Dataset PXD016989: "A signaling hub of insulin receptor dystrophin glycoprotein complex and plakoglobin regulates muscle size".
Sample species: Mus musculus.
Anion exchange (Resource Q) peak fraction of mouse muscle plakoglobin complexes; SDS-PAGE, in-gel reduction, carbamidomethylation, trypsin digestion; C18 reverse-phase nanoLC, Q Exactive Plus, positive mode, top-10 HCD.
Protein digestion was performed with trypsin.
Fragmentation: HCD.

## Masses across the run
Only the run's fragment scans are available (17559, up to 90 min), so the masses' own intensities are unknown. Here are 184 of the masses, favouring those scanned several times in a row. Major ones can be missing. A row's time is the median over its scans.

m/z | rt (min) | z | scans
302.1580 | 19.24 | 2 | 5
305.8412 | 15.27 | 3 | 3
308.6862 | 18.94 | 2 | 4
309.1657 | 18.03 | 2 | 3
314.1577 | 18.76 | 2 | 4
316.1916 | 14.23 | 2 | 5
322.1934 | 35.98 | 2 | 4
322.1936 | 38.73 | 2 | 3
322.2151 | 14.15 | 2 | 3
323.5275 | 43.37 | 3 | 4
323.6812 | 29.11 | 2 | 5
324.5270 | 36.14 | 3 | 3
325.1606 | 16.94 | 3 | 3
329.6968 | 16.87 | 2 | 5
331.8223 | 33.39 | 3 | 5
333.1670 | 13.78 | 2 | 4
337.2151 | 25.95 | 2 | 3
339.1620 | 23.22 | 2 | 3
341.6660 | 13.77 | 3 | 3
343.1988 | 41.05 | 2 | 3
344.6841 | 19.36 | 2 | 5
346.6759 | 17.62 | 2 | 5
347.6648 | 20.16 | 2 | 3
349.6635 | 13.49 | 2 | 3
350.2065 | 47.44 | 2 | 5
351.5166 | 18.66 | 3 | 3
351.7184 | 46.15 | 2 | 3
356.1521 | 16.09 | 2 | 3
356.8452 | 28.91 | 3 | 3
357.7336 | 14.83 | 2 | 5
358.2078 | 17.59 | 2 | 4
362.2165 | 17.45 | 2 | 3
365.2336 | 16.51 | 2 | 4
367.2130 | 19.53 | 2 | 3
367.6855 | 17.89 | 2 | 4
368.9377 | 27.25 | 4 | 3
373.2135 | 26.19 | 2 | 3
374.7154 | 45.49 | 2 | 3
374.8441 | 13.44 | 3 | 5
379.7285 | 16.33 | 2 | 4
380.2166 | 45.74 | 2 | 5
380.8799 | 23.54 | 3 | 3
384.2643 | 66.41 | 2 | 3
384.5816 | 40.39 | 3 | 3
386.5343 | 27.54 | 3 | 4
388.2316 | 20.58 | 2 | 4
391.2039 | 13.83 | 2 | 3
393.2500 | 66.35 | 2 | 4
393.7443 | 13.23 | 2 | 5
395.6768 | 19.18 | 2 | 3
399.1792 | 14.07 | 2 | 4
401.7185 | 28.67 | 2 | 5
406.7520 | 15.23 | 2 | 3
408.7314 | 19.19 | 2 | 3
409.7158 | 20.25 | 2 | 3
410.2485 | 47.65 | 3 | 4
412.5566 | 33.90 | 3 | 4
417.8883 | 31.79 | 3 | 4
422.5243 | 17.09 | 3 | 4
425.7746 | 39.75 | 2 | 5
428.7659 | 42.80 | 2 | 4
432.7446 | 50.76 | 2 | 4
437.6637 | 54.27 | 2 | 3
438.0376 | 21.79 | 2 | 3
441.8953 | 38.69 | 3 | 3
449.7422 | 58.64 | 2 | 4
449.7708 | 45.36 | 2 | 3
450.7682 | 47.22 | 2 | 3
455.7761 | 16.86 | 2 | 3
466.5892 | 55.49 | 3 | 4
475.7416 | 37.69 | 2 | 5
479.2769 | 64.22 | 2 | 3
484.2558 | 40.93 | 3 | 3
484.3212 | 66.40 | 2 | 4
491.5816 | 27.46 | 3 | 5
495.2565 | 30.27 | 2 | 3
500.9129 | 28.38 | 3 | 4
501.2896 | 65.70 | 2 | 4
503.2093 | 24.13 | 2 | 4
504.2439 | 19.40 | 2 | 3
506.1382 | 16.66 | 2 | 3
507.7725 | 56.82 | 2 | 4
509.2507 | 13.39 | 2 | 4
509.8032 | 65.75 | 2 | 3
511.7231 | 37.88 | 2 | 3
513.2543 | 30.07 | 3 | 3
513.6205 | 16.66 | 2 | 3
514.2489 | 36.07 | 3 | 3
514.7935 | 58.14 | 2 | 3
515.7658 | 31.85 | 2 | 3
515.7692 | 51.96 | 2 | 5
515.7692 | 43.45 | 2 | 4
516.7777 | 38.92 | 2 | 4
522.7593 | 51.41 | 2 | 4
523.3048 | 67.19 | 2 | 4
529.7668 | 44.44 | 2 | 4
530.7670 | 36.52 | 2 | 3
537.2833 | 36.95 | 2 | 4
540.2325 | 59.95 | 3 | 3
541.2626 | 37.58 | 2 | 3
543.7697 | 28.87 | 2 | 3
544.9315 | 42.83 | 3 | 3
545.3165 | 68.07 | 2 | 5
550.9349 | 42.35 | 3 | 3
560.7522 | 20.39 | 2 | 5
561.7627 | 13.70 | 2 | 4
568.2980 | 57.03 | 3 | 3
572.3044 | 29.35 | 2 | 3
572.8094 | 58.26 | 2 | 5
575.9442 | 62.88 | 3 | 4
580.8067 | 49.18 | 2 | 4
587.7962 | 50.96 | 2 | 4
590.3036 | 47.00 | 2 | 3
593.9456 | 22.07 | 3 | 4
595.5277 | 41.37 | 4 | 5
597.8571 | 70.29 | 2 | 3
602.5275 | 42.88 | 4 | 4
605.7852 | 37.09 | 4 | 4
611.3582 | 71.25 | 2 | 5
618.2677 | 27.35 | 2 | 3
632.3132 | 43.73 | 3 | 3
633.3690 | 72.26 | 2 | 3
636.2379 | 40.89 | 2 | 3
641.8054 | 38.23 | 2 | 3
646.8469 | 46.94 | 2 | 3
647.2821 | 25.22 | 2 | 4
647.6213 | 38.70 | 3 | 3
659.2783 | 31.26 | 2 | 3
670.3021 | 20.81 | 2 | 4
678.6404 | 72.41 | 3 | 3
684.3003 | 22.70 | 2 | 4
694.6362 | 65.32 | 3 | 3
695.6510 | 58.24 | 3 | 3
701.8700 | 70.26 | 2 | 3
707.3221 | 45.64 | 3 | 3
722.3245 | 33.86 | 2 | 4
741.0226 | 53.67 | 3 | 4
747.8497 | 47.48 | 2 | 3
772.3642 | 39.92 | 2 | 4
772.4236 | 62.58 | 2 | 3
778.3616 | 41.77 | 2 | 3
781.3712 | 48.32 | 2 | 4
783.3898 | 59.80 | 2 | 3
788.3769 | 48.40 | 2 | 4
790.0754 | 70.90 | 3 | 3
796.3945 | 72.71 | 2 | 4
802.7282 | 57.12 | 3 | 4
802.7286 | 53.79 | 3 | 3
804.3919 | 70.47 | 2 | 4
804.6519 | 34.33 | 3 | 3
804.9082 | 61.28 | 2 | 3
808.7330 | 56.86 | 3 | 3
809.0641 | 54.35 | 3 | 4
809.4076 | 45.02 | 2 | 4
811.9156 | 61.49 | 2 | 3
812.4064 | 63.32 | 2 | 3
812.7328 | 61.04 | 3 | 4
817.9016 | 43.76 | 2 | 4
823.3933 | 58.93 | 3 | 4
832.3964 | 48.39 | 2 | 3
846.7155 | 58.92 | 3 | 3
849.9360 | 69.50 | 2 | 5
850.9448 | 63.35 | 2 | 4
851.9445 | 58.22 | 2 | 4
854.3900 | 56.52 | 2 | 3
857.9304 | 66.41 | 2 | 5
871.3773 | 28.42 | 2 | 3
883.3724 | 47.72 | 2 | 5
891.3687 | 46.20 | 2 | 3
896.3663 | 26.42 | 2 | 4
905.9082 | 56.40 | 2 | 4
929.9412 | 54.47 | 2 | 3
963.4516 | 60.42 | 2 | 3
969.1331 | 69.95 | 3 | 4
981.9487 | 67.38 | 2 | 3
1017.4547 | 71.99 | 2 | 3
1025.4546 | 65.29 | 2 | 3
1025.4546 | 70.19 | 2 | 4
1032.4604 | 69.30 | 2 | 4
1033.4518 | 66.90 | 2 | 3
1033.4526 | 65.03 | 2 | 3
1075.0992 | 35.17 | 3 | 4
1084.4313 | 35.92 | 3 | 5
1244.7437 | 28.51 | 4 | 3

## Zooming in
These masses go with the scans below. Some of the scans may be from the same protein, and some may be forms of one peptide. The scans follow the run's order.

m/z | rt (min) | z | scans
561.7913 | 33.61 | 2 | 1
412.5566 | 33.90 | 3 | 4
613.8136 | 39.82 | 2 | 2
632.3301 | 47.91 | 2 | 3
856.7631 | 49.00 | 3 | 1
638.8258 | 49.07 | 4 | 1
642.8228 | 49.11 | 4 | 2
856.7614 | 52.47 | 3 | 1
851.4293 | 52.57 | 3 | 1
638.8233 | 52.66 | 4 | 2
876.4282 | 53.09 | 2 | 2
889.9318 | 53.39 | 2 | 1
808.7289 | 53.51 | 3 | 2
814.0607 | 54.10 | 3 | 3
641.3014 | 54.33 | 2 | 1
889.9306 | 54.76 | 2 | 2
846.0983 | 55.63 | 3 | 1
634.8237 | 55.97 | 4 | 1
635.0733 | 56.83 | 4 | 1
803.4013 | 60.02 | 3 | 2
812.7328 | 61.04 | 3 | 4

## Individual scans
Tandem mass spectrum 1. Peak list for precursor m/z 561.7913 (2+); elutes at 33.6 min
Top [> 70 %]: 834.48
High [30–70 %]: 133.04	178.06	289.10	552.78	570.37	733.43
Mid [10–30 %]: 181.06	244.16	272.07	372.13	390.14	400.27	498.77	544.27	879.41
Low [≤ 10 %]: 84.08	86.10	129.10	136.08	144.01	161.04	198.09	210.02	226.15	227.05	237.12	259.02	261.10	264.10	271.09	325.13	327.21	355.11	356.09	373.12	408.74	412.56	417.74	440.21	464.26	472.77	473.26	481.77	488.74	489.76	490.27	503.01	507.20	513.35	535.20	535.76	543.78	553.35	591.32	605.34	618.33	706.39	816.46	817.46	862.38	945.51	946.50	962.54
Peak annotations:
834.48  y7
289.10  b2
570.37  y5
733.43  y6
133.04  a1
552.78  parent-H2O++
390.14  b3
244.16  y2
272.07  b2-NH3
400.27  y3
372.13  b3-H2O
879.41  b7
86.10  L/I immonium
473.26  y8-NH3++
373.12  b3-NH3
945.51  y8-NH3
136.08  Y immonium
129.10  y1-H2O
408.74  y7-H2O++
513.35  y4
962.54  y8
817.46  y7-NH3
472.77  y8-H2O++
481.77  y8++
271.09  b2-H2O
816.46  y7-H2O
84.08  K-NH3 immonium
417.74  y7++
488.74  b8++
261.10  a2
535.20  b4-H2O
862.38  b7-NH3
226.15  y2-H2O
440.21  b7++
327.21  internal-GLR
Peptide call: C(+57.02)QTYGLRPK
Confidence: 99%
Also possible: n/a

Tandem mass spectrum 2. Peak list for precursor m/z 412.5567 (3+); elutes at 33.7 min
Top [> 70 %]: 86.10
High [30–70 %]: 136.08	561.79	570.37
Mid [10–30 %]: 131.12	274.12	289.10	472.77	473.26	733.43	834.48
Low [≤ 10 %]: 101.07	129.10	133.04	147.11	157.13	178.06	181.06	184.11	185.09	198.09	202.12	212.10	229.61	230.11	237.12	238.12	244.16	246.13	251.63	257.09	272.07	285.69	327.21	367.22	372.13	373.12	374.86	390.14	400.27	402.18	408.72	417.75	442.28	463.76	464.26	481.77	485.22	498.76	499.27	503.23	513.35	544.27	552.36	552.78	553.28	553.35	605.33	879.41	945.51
Relative to scan 1, this peptide measures about 113.08 Da heavier. The peaks in common include scan 1's y2, y3, y4, y5, y6, y7, y7++ and y8++. Shifted by that mass: that scan's b2 to 402.18 (b3 here), b3 to 503.23 (b4 here).
Peak annotations:
86.10  L/I immonium
561.79  y9++
136.08  Y immonium
570.37  y5
834.48  y7
473.26  y8-NH3++
733.43  y6
472.77  y8-H2O++
289.10  internal-C(+57.02)Q
274.12  b2
133.04  C(cam) immonium
552.78  y9-H2O++
553.28  y9-NH3++
244.16  y2
400.27  y3
390.14  internal-C(+57.02)QT
503.23  b4
513.35  y4
481.77  y8++
246.13  a2
101.07  Q immonium
374.86  y9+++
285.69  y5++
230.11  internal-QT
367.22  y6++
372.13  internal-C(+57.02)QT-H2O
327.21  internal-GLR
417.75  y7++
212.10  internal-QT-H2O
402.18  b3
485.22  b4-H2O
129.10  y1-H2O
147.11  y1
945.51  y8-NH3
202.12  internal-QT-CO
Peptide call: IC(+57.02)QTYGLRPK
Confidence: 99%
Also possible: n/a

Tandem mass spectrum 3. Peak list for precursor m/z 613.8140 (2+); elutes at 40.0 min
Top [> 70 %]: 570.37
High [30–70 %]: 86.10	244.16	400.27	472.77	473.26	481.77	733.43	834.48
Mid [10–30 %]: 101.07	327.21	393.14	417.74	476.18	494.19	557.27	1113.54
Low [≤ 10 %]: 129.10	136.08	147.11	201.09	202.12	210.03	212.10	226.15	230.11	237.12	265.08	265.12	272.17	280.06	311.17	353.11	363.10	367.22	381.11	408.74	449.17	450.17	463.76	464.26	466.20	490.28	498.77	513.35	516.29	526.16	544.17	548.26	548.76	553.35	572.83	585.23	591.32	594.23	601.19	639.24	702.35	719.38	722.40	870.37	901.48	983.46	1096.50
Relative to scan 2, the neutral mass is about 9.03 Da lighter. The peaks in common include scan 2's y3, y4, y5, y6, y6++, y7, y7++ and y8++. Shifted by that mass, divided by the ion's charge: that scan's b2 to 265.08, b3 to 393.14, b4 to 494.19, y9++ to 557.27.
Peak annotations:
570.37  y5
733.43  y6
244.16  y2
473.26  y8-NH3++
481.77  y8++
86.10  L/I immonium
400.27  y3
472.77  y8-H2O++
834.48  y7
417.74  y7++
1113.54  y9
557.27  y9++
327.21  internal-GLR
101.07  Q immonium
476.18  b4-H2O
393.14  b3
494.19  b4
466.20  a4
513.35  y4
381.11  internal-C(+47.98)QT
363.10  internal-C(+47.98)QT-H2O
548.26  y9-H2O++
280.06  internal-C(+47.98)Q
548.76  y9-NH3++
147.11  y1
490.28  internal-YGLR
983.46  b8
226.15  y2-H2O
408.74  y7-H2O++
136.08  Y immonium
639.24  b5-H2O
212.10  internal-QT-H2O
129.10  y1-H2O
230.11  internal-QT
237.12  internal-TY-CO
544.17  internal-C(+47.98)QTY
202.12  internal-QT-CO
265.08  b2
553.35  y5-NH3
265.12  internal-TY
1096.50  y9-NH3
367.22  y6++
Peptide call: IC(+47.98)QTYGLRPK
Confidence: 90%
Also possible: n/a

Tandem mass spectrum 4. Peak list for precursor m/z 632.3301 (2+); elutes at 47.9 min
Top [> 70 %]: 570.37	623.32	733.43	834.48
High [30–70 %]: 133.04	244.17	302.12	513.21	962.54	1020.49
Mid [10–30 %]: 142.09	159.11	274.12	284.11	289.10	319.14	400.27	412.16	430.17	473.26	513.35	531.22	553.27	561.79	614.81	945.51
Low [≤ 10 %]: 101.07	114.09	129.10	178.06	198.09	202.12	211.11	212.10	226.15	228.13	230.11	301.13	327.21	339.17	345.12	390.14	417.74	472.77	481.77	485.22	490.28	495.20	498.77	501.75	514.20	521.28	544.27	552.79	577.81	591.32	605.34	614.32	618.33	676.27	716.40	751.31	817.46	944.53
Compared with scan 2, the neutral mass is about 28.00 Da heavier. Shared peaks include that scan's y3, y4, y5, y6, y7, y7++, y8++ and y9++. Moved by the same mass: that scan's b2 to 302.12, b3 to 430.17, b4 to 531.22.
Peak annotations:
834.48  y7
733.43  y6
570.37  y5
623.32  parent-H2O++
302.12  b2
962.54  y8
133.04  C(cam) immonium
244.17  y2
1020.49  b8
513.21  b4-H2O
400.27  y3
561.79  y9++
531.22  b4
412.16  b3-H2O
945.51  y8-NH3
289.10  internal-C(+57.02)Q
430.17  b3
284.11  b2-H2O
553.27  y9-NH3++
513.35  y4
142.09  b1
473.26  y8-NH3++
274.12  a2
676.27  b5-H2O
481.77  y8++
472.77  y8-H2O++
101.07  Q immonium
129.10  y1-H2O
751.31  b6
230.11  internal-QT
226.15  y2-H2O
944.53  y8-H2O
212.10  internal-QT-H2O
114.09  a1
552.79  y9-H2O++
417.74  y7++
390.14  internal-C(+57.02)QT
501.75  b8-H2O++
490.28  internal-YGLR
327.21  internal-GLR
817.46  y7-NH3
202.12  internal-QT-CO
716.40  y6-NH3
Peptide call: (+27.99)-IC(+57.02)QTYGLRPK
Confidence: 90%
Also possible: n/a

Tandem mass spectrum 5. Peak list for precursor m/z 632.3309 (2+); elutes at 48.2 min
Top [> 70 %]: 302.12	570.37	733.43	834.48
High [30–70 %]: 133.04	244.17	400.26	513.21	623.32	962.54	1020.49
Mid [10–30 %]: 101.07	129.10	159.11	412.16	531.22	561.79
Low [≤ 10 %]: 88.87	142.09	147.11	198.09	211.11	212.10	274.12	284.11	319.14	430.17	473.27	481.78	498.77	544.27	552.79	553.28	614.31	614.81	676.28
Same precursor as scan 4 and at about the same time. Shared peaks include that scan's y2, y3, y5, y6, y7, y8, y8++ and y9++.
Peak annotations:
834.48  y7
733.43  y6
570.37  y5
302.12  b2
623.32  parent-H2O++
962.54  y8
133.04  C(cam) immonium
244.17  y2
400.26  y3
1020.49  b8
513.21  b4-H2O
531.22  b4
412.16  b3-H2O
561.79  y9++
101.07  Q immonium
129.10  y1-H2O
284.11  b2-H2O
481.78  y8++
274.12  a2
142.09  b1
147.11  y1
430.17  b3
676.28  b5-H2O
Peptide call: (+27.99)-IC(+57.02)QTYGLRPK
Confidence: 90%
Also possible: n/a

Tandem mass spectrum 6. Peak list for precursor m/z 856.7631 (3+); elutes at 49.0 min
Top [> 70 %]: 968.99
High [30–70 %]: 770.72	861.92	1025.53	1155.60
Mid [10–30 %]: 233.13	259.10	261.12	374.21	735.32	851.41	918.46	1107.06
Peak annotations:
968.99  y16++
1025.53  y17++
1155.60  y19++
770.72  y19+++
861.92  y14++
261.12  internal-PY
1107.06  y18++
233.13  internal-PY-CO
259.10  b3
918.46  y15++
374.21  internal-PYI
Peptide call: SGNPYITLSSQDINNKW(+31.99)DTVRK
Confidence: 30%
Also possible: n/a

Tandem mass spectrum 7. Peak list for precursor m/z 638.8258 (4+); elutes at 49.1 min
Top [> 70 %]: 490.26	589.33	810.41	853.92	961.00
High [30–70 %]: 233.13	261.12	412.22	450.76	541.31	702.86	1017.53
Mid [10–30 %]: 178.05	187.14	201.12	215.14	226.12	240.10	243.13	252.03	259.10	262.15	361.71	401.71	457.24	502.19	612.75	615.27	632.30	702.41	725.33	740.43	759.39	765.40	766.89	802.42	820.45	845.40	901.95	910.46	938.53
Peak annotations:
853.92  y14++
961.00  y16++
810.41  y13++
261.12  internal-PY
702.86  y11++
1017.53  y17++
233.13  internal-PY-CO
802.42  y6-H2O
765.40  y19+++
259.10  b3
215.14  internal-IT
910.46  y15++
845.40  y14-NH3++
615.27  b6-NH3
766.89  y12++
201.12  internal-LS
901.95  y15-NH3++
632.30  b6
401.71  y6-H2O++
502.19  b5-NH3
187.14  internal-IT-CO
Peptide call: SGNPYITLSSQDINNKW(+15.99)DTVRK
Confidence: 35%
Also possible: n/a

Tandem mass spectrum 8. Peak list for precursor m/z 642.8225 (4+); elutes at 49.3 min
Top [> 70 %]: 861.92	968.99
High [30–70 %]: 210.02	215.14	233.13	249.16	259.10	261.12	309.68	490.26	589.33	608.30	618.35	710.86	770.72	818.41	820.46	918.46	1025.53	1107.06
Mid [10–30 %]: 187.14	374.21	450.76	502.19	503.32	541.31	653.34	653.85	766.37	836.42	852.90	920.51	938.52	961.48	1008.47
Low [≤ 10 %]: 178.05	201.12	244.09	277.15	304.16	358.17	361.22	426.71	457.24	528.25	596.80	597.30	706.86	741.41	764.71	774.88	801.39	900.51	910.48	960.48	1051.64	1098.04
Peak annotations:
968.99  y16++
861.92  y14++
261.12  internal-PY
1025.53  y17++
233.13  internal-PY-CO
818.41  y13++
710.86  y11++
618.35  y5
770.72  y19+++
918.46  y15++
259.10  b3
215.14  internal-IT
249.16  internal-YI-CO
309.68  y5++
1107.06  y18++
503.32  y4
187.14  internal-IT-CO
836.42  y6
766.37  y12-NH3++
852.90  y14-H2O++
653.85  y10++ M+1
374.21  internal-PYI
653.34  y10++
502.19  b5-NH3
960.48  y16-NH3++
774.88  y12++
597.30  y9++ M+1
1098.04  y18-H2O++
596.80  y9++
277.15  internal-YI
244.09  internal-QD
201.12  internal-LS
Peptide call: SGNPYITLSSQDINNKW(+31.99)DTVRK
Confidence: 90%
Also possible: n/a

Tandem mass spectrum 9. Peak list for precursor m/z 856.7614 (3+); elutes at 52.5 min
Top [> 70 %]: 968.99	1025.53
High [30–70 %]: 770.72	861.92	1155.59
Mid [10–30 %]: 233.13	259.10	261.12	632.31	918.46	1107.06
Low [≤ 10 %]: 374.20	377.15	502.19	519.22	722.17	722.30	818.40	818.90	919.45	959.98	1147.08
Peak annotations:
968.99  y16++
1025.53  y17++
1155.59  y19++
861.92  y14++
918.46  y15++
261.12  internal-PY
1107.06  y18++
233.13  internal-PY-CO
259.10  b3
632.31  b6
818.90  y13++ M+1
818.40  y13++
1147.08  y19-NH3++
374.20  internal-PYI
959.98  y16-H2O++
519.22  b5
502.19  b5-NH3
Peptide call: SGNPYITLSSQDINNKW(+31.99)DTVRK
Confidence: 30%
Also possible: n/a

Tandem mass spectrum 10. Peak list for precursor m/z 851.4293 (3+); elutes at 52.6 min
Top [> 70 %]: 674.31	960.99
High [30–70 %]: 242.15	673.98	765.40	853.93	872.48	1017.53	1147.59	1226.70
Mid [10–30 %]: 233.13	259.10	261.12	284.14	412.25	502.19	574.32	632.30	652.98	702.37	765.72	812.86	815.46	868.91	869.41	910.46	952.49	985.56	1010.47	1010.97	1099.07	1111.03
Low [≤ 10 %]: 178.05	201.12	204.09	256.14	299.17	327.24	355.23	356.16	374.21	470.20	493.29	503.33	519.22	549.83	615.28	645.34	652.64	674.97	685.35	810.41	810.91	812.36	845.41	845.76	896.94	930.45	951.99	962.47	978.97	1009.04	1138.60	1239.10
Peak annotations:
960.99  y16++
1017.53  y17++
1147.59  y19++
765.40  y19+++
853.93  y14++
1099.07  y18++
910.46  y15++
502.19  b5-NH3
259.10  b3
632.30  b6
519.22  b5
1138.60  y19-H2O++
951.99  y16-H2O++
503.33  y4
845.76  parent-NH3+++
374.21  internal-PYI
615.28  b6-NH3
810.91  y13++ M+1
356.16  b4
810.41  y13++
Peptide call: SGNPYITLSSQDINNKW(+15.99)DTVRK
Confidence: 35%
Also possible: n/a

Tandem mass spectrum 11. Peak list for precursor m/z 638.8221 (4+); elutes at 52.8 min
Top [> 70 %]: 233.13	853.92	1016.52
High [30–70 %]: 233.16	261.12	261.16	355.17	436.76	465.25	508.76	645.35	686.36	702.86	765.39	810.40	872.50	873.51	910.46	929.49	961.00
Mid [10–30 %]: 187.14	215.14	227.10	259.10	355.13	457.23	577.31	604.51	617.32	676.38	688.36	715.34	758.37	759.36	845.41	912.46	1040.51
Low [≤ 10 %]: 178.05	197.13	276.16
Peak annotations:
853.92  y14++
961.00  y16++
765.39  y19+++
810.40  y13++
645.35  y10++
702.86  y11++
910.46  y15++
259.10  b3
845.41  y14-NH3++
715.34  b7-H2O
758.37  y12-NH3++
Peptide call: SGNPYITLSSQDINNKW(+15.99)DTVRK
Confidence: 35%
Also possible: n/a

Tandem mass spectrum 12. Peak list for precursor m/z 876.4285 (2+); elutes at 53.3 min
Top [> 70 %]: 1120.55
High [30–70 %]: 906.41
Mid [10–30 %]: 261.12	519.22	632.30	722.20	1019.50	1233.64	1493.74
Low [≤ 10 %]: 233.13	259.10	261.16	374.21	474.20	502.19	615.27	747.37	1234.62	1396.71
Peak annotations:
1120.55  y10
906.41  y8
1233.64  y11
1019.50  y9
261.12  internal-PY
519.22  b5
632.30  b6
1493.74  y13
502.19  b5-NH3
233.13  internal-PY-CO
374.21  internal-PYI
615.27  b6-NH3
259.10  b3
1396.71  y12
261.16  y2
747.37  y13++
Peptide call: SGNPYITLSSQDIN(+0.98)NK
Confidence: 55%
Also possible: SGNPYITLSSQ(+0.98)DINNK [30%]
Same sequence; the site is what is uncertain.

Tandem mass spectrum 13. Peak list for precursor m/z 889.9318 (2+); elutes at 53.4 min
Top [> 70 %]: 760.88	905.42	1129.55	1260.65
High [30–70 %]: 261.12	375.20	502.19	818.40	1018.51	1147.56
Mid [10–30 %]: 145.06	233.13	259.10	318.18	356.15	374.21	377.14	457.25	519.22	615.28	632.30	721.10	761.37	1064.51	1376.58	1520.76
Peak annotations:
1129.55  y10-H2O
905.42  y8
760.88  y13++
1260.65  y11
1147.56  y10
818.40  y7
375.20  y3
1018.51  y9
502.19  b5-NH3
261.12  internal-PY
233.13  internal-PY-CO
632.30  b6
519.22  b5
615.28  b6-NH3
1520.76  y13
374.21  internal-PYI
145.06  b2
259.10  b3
356.15  b4
Peptide call: SGNPYIT(+27.99)LSSQDINNK
Confidence: 90%
Also possible: n/a

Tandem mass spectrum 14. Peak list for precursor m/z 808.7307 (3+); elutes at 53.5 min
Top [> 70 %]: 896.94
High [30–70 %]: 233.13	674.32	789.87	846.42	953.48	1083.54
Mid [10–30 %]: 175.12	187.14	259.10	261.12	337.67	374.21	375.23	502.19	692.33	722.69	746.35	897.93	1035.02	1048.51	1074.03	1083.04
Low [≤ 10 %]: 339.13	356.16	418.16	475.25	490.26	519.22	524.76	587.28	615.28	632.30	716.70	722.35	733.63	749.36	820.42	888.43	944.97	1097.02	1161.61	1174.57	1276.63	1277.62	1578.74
Relative to scan 8, this peptide measures about 144.09 Da lighter. Shared peaks include scan 8's b3. Moved by the same mass, divided by the ion's charge: scan 8's y6 to 692.33 (y5 here), y9++ to 524.76 (y8++ here), y13++ to 746.35 (y12++ here), y14++ to 789.87 (y13++ here), y15++ to 846.42 (y14++ here).
Peak annotations:
896.94  y15++
1083.54  y18++
953.48  y16++
674.32  y5-H2O
789.87  y13++
846.42  y14++
233.13  internal-PY-CO
261.12  internal-PY
1035.02  y17++
259.10  b3
502.19  b5-NH3
1048.51  y8
375.23  y3
746.35  y12++
692.33  y5
175.12  y1
374.21  internal-PYI
337.67  y5-H2O++
519.22  b5
490.26  y4
339.13  b4-NH3
632.30  b6
944.97  y16-NH3++
356.16  b4
888.43  y15-NH3++
1578.74  y13
820.42  y6
615.28  b6-NH3
418.16  internal-SSQD
1161.61  y9
1276.63  y10
475.25  internal-PYIT
524.76  y8++
Peptide call: SGNPYITLSSQDINNKW(+15.99)DTVR
Confidence: 90%
Also possible: n/a

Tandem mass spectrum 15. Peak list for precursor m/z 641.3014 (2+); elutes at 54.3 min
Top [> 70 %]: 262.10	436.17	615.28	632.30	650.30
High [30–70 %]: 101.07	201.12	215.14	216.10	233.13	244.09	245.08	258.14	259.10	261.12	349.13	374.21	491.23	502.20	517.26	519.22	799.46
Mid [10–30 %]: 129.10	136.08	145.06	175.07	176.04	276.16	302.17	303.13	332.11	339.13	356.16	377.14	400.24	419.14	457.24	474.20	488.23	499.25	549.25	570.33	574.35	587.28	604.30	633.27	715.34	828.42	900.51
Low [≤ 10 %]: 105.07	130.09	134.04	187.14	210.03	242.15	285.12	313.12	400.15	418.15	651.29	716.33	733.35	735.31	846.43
Against scan 13, this peptide measures about 497.26 Da lighter. Shared peaks include scan 13's b2, b3, b4, b5 and b6. Shifted by that mass: that scan's y10 to 650.30 (y6 here).
Peak annotations:
262.10  y2
650.30  y6
632.30  b6
615.28  b6-NH3
436.17  y4
519.22  b5
349.13  y3
101.07  Q immonium
261.12  internal-PY
244.09  y2-H2O
502.20  b5-NH3
216.10  internal-SQ
233.13  internal-PY-CO
245.08  y2-NH3
259.10  b3
374.21  internal-PYI
201.12  internal-LS
215.14  internal-IT
303.13  internal-SSQ
549.25  y5
136.08  Y immonium
175.07  internal-SS
419.14  y4-NH3
715.34  b7-H2O
356.16  b4
145.06  b2
604.30  a6
332.11  y3-NH3
339.13  b4-NH3
302.17  internal-TLS
828.42  b8-H2O
633.27  y6-NH3
187.14  internal-IT-CO
846.43  b8
716.33  b7-NH3
418.15  y4-H2O
134.04  y1
733.35  b7
285.12  internal-SSQ-H2O
Peptide call: SGNPYITLSSQD
Confidence: 99%
Also possible: n/a

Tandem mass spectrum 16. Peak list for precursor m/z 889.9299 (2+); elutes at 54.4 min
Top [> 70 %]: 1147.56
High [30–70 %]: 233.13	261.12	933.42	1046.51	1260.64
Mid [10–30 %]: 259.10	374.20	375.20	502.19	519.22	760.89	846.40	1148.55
Peak annotations:
1147.56  y10
933.42  y8
1260.64  y11
261.12  internal-PY
233.13  internal-PY-CO
1046.51  y9
502.19  b5-NH3
760.89  y13++
375.20  y3
519.22  b5
846.40  y7
259.10  b3
Peptide call: SGNPYITLSS(+27.99)QDINNK
Confidence: 35%
Also possible: n/a

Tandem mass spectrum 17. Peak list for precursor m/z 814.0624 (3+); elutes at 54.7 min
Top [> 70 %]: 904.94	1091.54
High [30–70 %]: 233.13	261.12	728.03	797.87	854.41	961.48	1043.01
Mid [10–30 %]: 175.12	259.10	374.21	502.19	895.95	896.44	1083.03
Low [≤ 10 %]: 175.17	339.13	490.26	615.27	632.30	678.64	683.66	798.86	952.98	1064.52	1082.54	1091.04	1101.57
Peak annotations:
904.94  y15++
1091.54  y18++
961.48  y16++
797.87  y13++
261.12  internal-PY
728.03  y18+++
1043.01  y17++
854.41  y14++
233.13  internal-PY-CO
259.10  b3
1083.03  y18-NH3++
175.12  y1
895.95  y15-H2O++
374.21  internal-PYI
502.19  b5-NH3
632.30  b6
490.26  y4
1082.54  y18-H2O++
1064.52  y8
952.98  y16-NH3++
615.27  b6-NH3
339.13  b4-NH3
Peptide call: SGNPYITLSSQDINNKW(+31.99)DTVR
Confidence: 35%
Also possible: n/a

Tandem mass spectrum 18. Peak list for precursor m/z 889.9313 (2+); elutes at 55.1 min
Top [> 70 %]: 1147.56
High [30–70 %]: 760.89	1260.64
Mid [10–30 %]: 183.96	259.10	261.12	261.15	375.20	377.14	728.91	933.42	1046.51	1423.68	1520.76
Peak annotations:
1147.56  y10
1260.64  y11
760.89  y13++
933.42  y8
261.12  internal-PY
1423.68  y12
1046.51  y9
1520.76  y13
259.10  b3
375.20  y3
261.15  y2
Peptide call: SGNPYITLS(+27.99)SQDINNK
Confidence: 45%
Also possible: SGNPYITLSS(+27.99)QDINNK [45%]
Same sequence; the site is what is uncertain.

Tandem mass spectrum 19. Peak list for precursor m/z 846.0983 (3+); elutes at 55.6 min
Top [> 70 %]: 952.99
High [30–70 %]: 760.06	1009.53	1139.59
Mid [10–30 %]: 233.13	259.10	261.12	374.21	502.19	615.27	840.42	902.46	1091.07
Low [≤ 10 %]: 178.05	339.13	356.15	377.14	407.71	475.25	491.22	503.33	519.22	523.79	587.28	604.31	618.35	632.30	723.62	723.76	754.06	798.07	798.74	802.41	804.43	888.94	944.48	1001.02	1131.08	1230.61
Against scan 8, this peptide measures about 31.99 Da lighter. The peaks in common include that scan's b3, y4 and y5. Shifted by that mass, divided by the ion's charge: scan 8's y6 to 804.43, y13++ to 802.41, y15++ to 902.46, y16++ to 952.99, y17++ to 1009.53.
Peak annotations:
952.99  y16++
1009.53  y17++
1139.59  y19++
760.06  y19+++
1091.07  y18++
261.12  internal-PY
902.46  y15++
233.13  internal-PY-CO
259.10  b3
840.42  parent-NH3+++
374.21  internal-PYI
502.19  b5-NH3
615.27  b6-NH3
519.22  b5
802.41  y13++
944.48  y16-NH3++
1001.02  y17-NH3++
632.30  b6
356.15  b4
503.33  y4
804.43  y6
1131.08  y19-NH3++
798.07  y20+++
491.22  a5
475.25  internal-PYIT
604.31  a6
339.13  b4-NH3
618.35  y5
523.79  y8++
Peptide call: SGNPYITLSSQDINNKWDTVRK
Confidence: 90%
Also possible: n/a

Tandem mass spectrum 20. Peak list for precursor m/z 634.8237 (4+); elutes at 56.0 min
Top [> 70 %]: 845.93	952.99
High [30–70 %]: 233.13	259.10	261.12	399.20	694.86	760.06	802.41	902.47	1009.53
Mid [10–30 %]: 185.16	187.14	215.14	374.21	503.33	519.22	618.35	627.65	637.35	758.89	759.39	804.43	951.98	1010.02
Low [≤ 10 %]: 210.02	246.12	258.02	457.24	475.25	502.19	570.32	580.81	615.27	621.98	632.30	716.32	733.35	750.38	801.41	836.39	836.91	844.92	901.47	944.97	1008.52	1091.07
The same neutral mass as scan 19, at another charge and at about the same time. The peaks in common include scan 19's y5, y6, y13++, y15++, y16++, y17++, y18++ and y19+++.
Peak annotations:
845.93  y14++
952.99  y16++
802.41  y13++
261.12  internal-PY
1009.53  y17++
694.86  y11++
233.13  internal-PY-CO
760.06  y19+++
259.10  b3
902.47  y15++
637.35  y10++
374.21  internal-PYI
187.14  internal-IT-CO
618.35  y5
503.33  y4
215.14  internal-IT
804.43  y6
758.89  y12++
519.22  b5
580.81  y9++
632.30  b6
750.38  y12-NH3++
733.35  b7
502.19  b5-NH3
1091.07  y18++
716.32  b7-NH3
615.27  b6-NH3
475.25  internal-PYIT
Peptide call: SGNPYITLSSQDINNKWDTVRK
Confidence: 99%
Also possible: n/a

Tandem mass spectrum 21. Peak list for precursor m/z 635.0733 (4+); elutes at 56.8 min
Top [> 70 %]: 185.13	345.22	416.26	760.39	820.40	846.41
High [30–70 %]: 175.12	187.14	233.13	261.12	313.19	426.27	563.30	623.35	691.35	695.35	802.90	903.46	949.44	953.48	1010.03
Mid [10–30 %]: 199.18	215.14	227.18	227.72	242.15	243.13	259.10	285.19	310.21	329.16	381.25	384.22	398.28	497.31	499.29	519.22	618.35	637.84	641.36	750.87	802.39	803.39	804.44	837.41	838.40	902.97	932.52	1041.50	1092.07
Against scan 19, this peptide measures about 0.99 Da heavier. Shared peaks include that scan's b3, b5, y5 and y6. Shifted by that mass, divided by the ion's charge: that scan's y13++ to 802.90, y15++ to 902.97, y16++ to 953.48, y17++ to 1010.03, y19+++ to 760.39.
Peak annotations:
846.41  y14++
760.39  y19+++
953.48  y16++
695.35  y11++
802.90  y13++
1010.03  y17++
750.87  y12-NH3++
618.35  y5
519.22  b5
932.52  y7
637.84  y10++
804.44  y6
837.41  y14-H2O++
902.97  y15++
259.10  b3
Peptide call: SGNPYITLSSQDINN(+0.98)KWDTVRK
Confidence: 60%
Also possible: SGNPYITLSSQDIN(+0.98)NKWDTVRK [40%]
Same sequence; the site is what is uncertain.

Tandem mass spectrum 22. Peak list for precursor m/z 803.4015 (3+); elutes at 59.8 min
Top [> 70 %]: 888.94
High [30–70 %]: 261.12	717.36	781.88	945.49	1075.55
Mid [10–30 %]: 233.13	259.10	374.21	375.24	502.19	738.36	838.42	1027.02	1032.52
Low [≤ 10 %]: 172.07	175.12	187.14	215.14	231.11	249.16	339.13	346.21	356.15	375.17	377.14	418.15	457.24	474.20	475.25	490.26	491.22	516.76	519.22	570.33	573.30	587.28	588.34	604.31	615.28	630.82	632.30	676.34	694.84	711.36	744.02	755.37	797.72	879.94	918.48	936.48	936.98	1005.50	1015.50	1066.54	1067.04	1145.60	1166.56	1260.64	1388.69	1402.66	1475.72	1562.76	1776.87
Compared with scan 14, the neutral mass is about 15.99 Da lighter. Shared peaks include scan 14's b3, b4, b5, b6, y1, y3 and y4. Shifted by that mass, divided by the ion's charge: that scan's y5 to 676.34, y8 to 1032.52, y8++ to 516.76, y9 to 1145.60, y10 to 1260.64.
Peak annotations:
888.94  y15++
945.49  y16++
1075.55  y18++
781.88  y13++
717.36  y18+++
261.12  internal-PY
1027.02  y17++
838.42  y14++
233.13  internal-PY-CO
259.10  b3
502.19  b5-NH3
738.36  y12++
374.21  internal-PYI
1032.52  y8
375.24  y3
615.28  b6-NH3
676.34  y5
519.22  b5
632.30  b6
797.72  parent-NH3+++
1562.76  y13
1260.64  y10
175.12  y1
356.15  b4
1145.60  y9
1067.04  y18-NH3++
490.26  y4
475.25  internal-PYIT
936.98  y16-NH3++
918.48  y7
879.94  y15-H2O++
1475.72  y12
339.13  b4-NH3
573.30  y9++
187.14  internal-IT-CO
375.17  internal-NPY
215.14  internal-IT
936.48  y16-H2O++
694.84  y11++
1015.50  y8-NH3
1066.54  y18-H2O++
1776.87  y15
516.76  y8++
172.07  internal-GN
604.31  a6
1388.69  y11
588.34  internal-PYITL
418.15  internal-SSQD
231.11  a3
630.82  y10++
Peptide call: SGNPYITLSSQDINNKWDTVR
Confidence: 99%
Also possible: n/a

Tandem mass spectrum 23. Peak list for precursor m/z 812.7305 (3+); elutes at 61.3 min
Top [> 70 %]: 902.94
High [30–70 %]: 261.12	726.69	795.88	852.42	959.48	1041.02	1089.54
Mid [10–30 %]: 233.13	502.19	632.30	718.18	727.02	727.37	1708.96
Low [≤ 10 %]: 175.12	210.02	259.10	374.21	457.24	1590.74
Peak annotations:
902.94  y15++
959.48  y16++
795.88  y13++
1089.54  y18++
1041.02  y17++
261.12  internal-PY
852.42  y14++
726.69  y18+++
233.13  internal-PY-CO
502.19  b5-NH3
632.30  b6
1590.74  y13
175.12  y1
259.10  b3
Peptide call: SGNPYITLS(+27.99)SQDINNKWDTVR
Confidence: 15%
Also possible: SGNPYITLSS(+27.99)QDINNKWDTVR [15%]; SGNPYITLSSQDINNKWDT(+27.99)VR [10%]
Same sequence; the site is what is uncertain.

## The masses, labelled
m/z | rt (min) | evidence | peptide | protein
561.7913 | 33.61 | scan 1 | C(+57.02)QTYGLRPK | Actn3
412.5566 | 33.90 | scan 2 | IC(+57.02)QTYGLRPK | Actn3
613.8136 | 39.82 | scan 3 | IC(+47.98)QTYGLRPK | Actn3
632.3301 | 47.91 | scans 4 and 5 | (+27.99)-IC(+57.02)QTYGLRPK | Actn3
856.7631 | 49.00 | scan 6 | SGNPYITLSSQDINNKW(+31.99)DTVRK (only a guess) | Actn3, if the peptide is right
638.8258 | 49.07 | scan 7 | SGNPYITLSSQDINNKW(+15.99)DTVRK (only a guess) | Actn3, if the peptide is right
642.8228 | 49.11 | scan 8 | SGNPYITLSSQDINNKW(+31.99)DTVRK | Actn3
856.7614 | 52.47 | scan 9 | SGNPYITLSSQDINNKW(+31.99)DTVRK (only a guess) | Actn3, if the peptide is right
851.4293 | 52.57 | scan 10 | SGNPYITLSSQDINNKW(+15.99)DTVRK (only a guess) | Actn3, if the peptide is right
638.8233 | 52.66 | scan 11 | SGNPYITLSSQDINNKW(+15.99)DTVRK (only a guess) | Actn3, if the peptide is right
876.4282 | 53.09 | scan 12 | SGNPYITLSSQDIN(+0.98)NK (uncertain) | Actn3, if the peptide is right
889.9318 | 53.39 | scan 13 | SGNPYIT(+27.99)LSSQDINNK | Actn3
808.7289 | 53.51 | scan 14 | SGNPYITLSSQDINNKW(+15.99)DTVR | Actn3
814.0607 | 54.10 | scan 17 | SGNPYITLSSQDINNKW(+31.99)DTVR (only a guess) | Actn3, if the peptide is right
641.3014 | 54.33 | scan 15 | SGNPYITLSSQD | Actn3
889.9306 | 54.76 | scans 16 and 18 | SGNPYITLS(+27.99)SQDINNK (site uncertain) | Actn3
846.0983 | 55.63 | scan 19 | SGNPYITLSSQDINNKWDTVRK | Actn3
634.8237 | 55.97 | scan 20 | SGNPYITLSSQDINNKWDTVRK | Actn3
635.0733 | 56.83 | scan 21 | SGNPYITLSSQDINN(+0.98)KWDTVRK (site uncertain) | Actn3
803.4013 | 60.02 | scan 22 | SGNPYITLSSQDINNKWDTVR | Actn3
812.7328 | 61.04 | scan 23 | SGNPYITLS(+27.99)SQDINNKWDTVR (only a guess) | Actn3, if the peptide is right

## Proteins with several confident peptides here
- Scans 1, 2, 3, 4, 5, 8, 13, 14, 15, 18, 19, 20, 21 and 22: 6 peptides of Alpha-actinin-3 (Actn3, O88990). These scans cover residues 591-622 of its 900 residues. Scans 6, 7, 9, 10, 11, 12, 16, 17 and 23 may belong here too.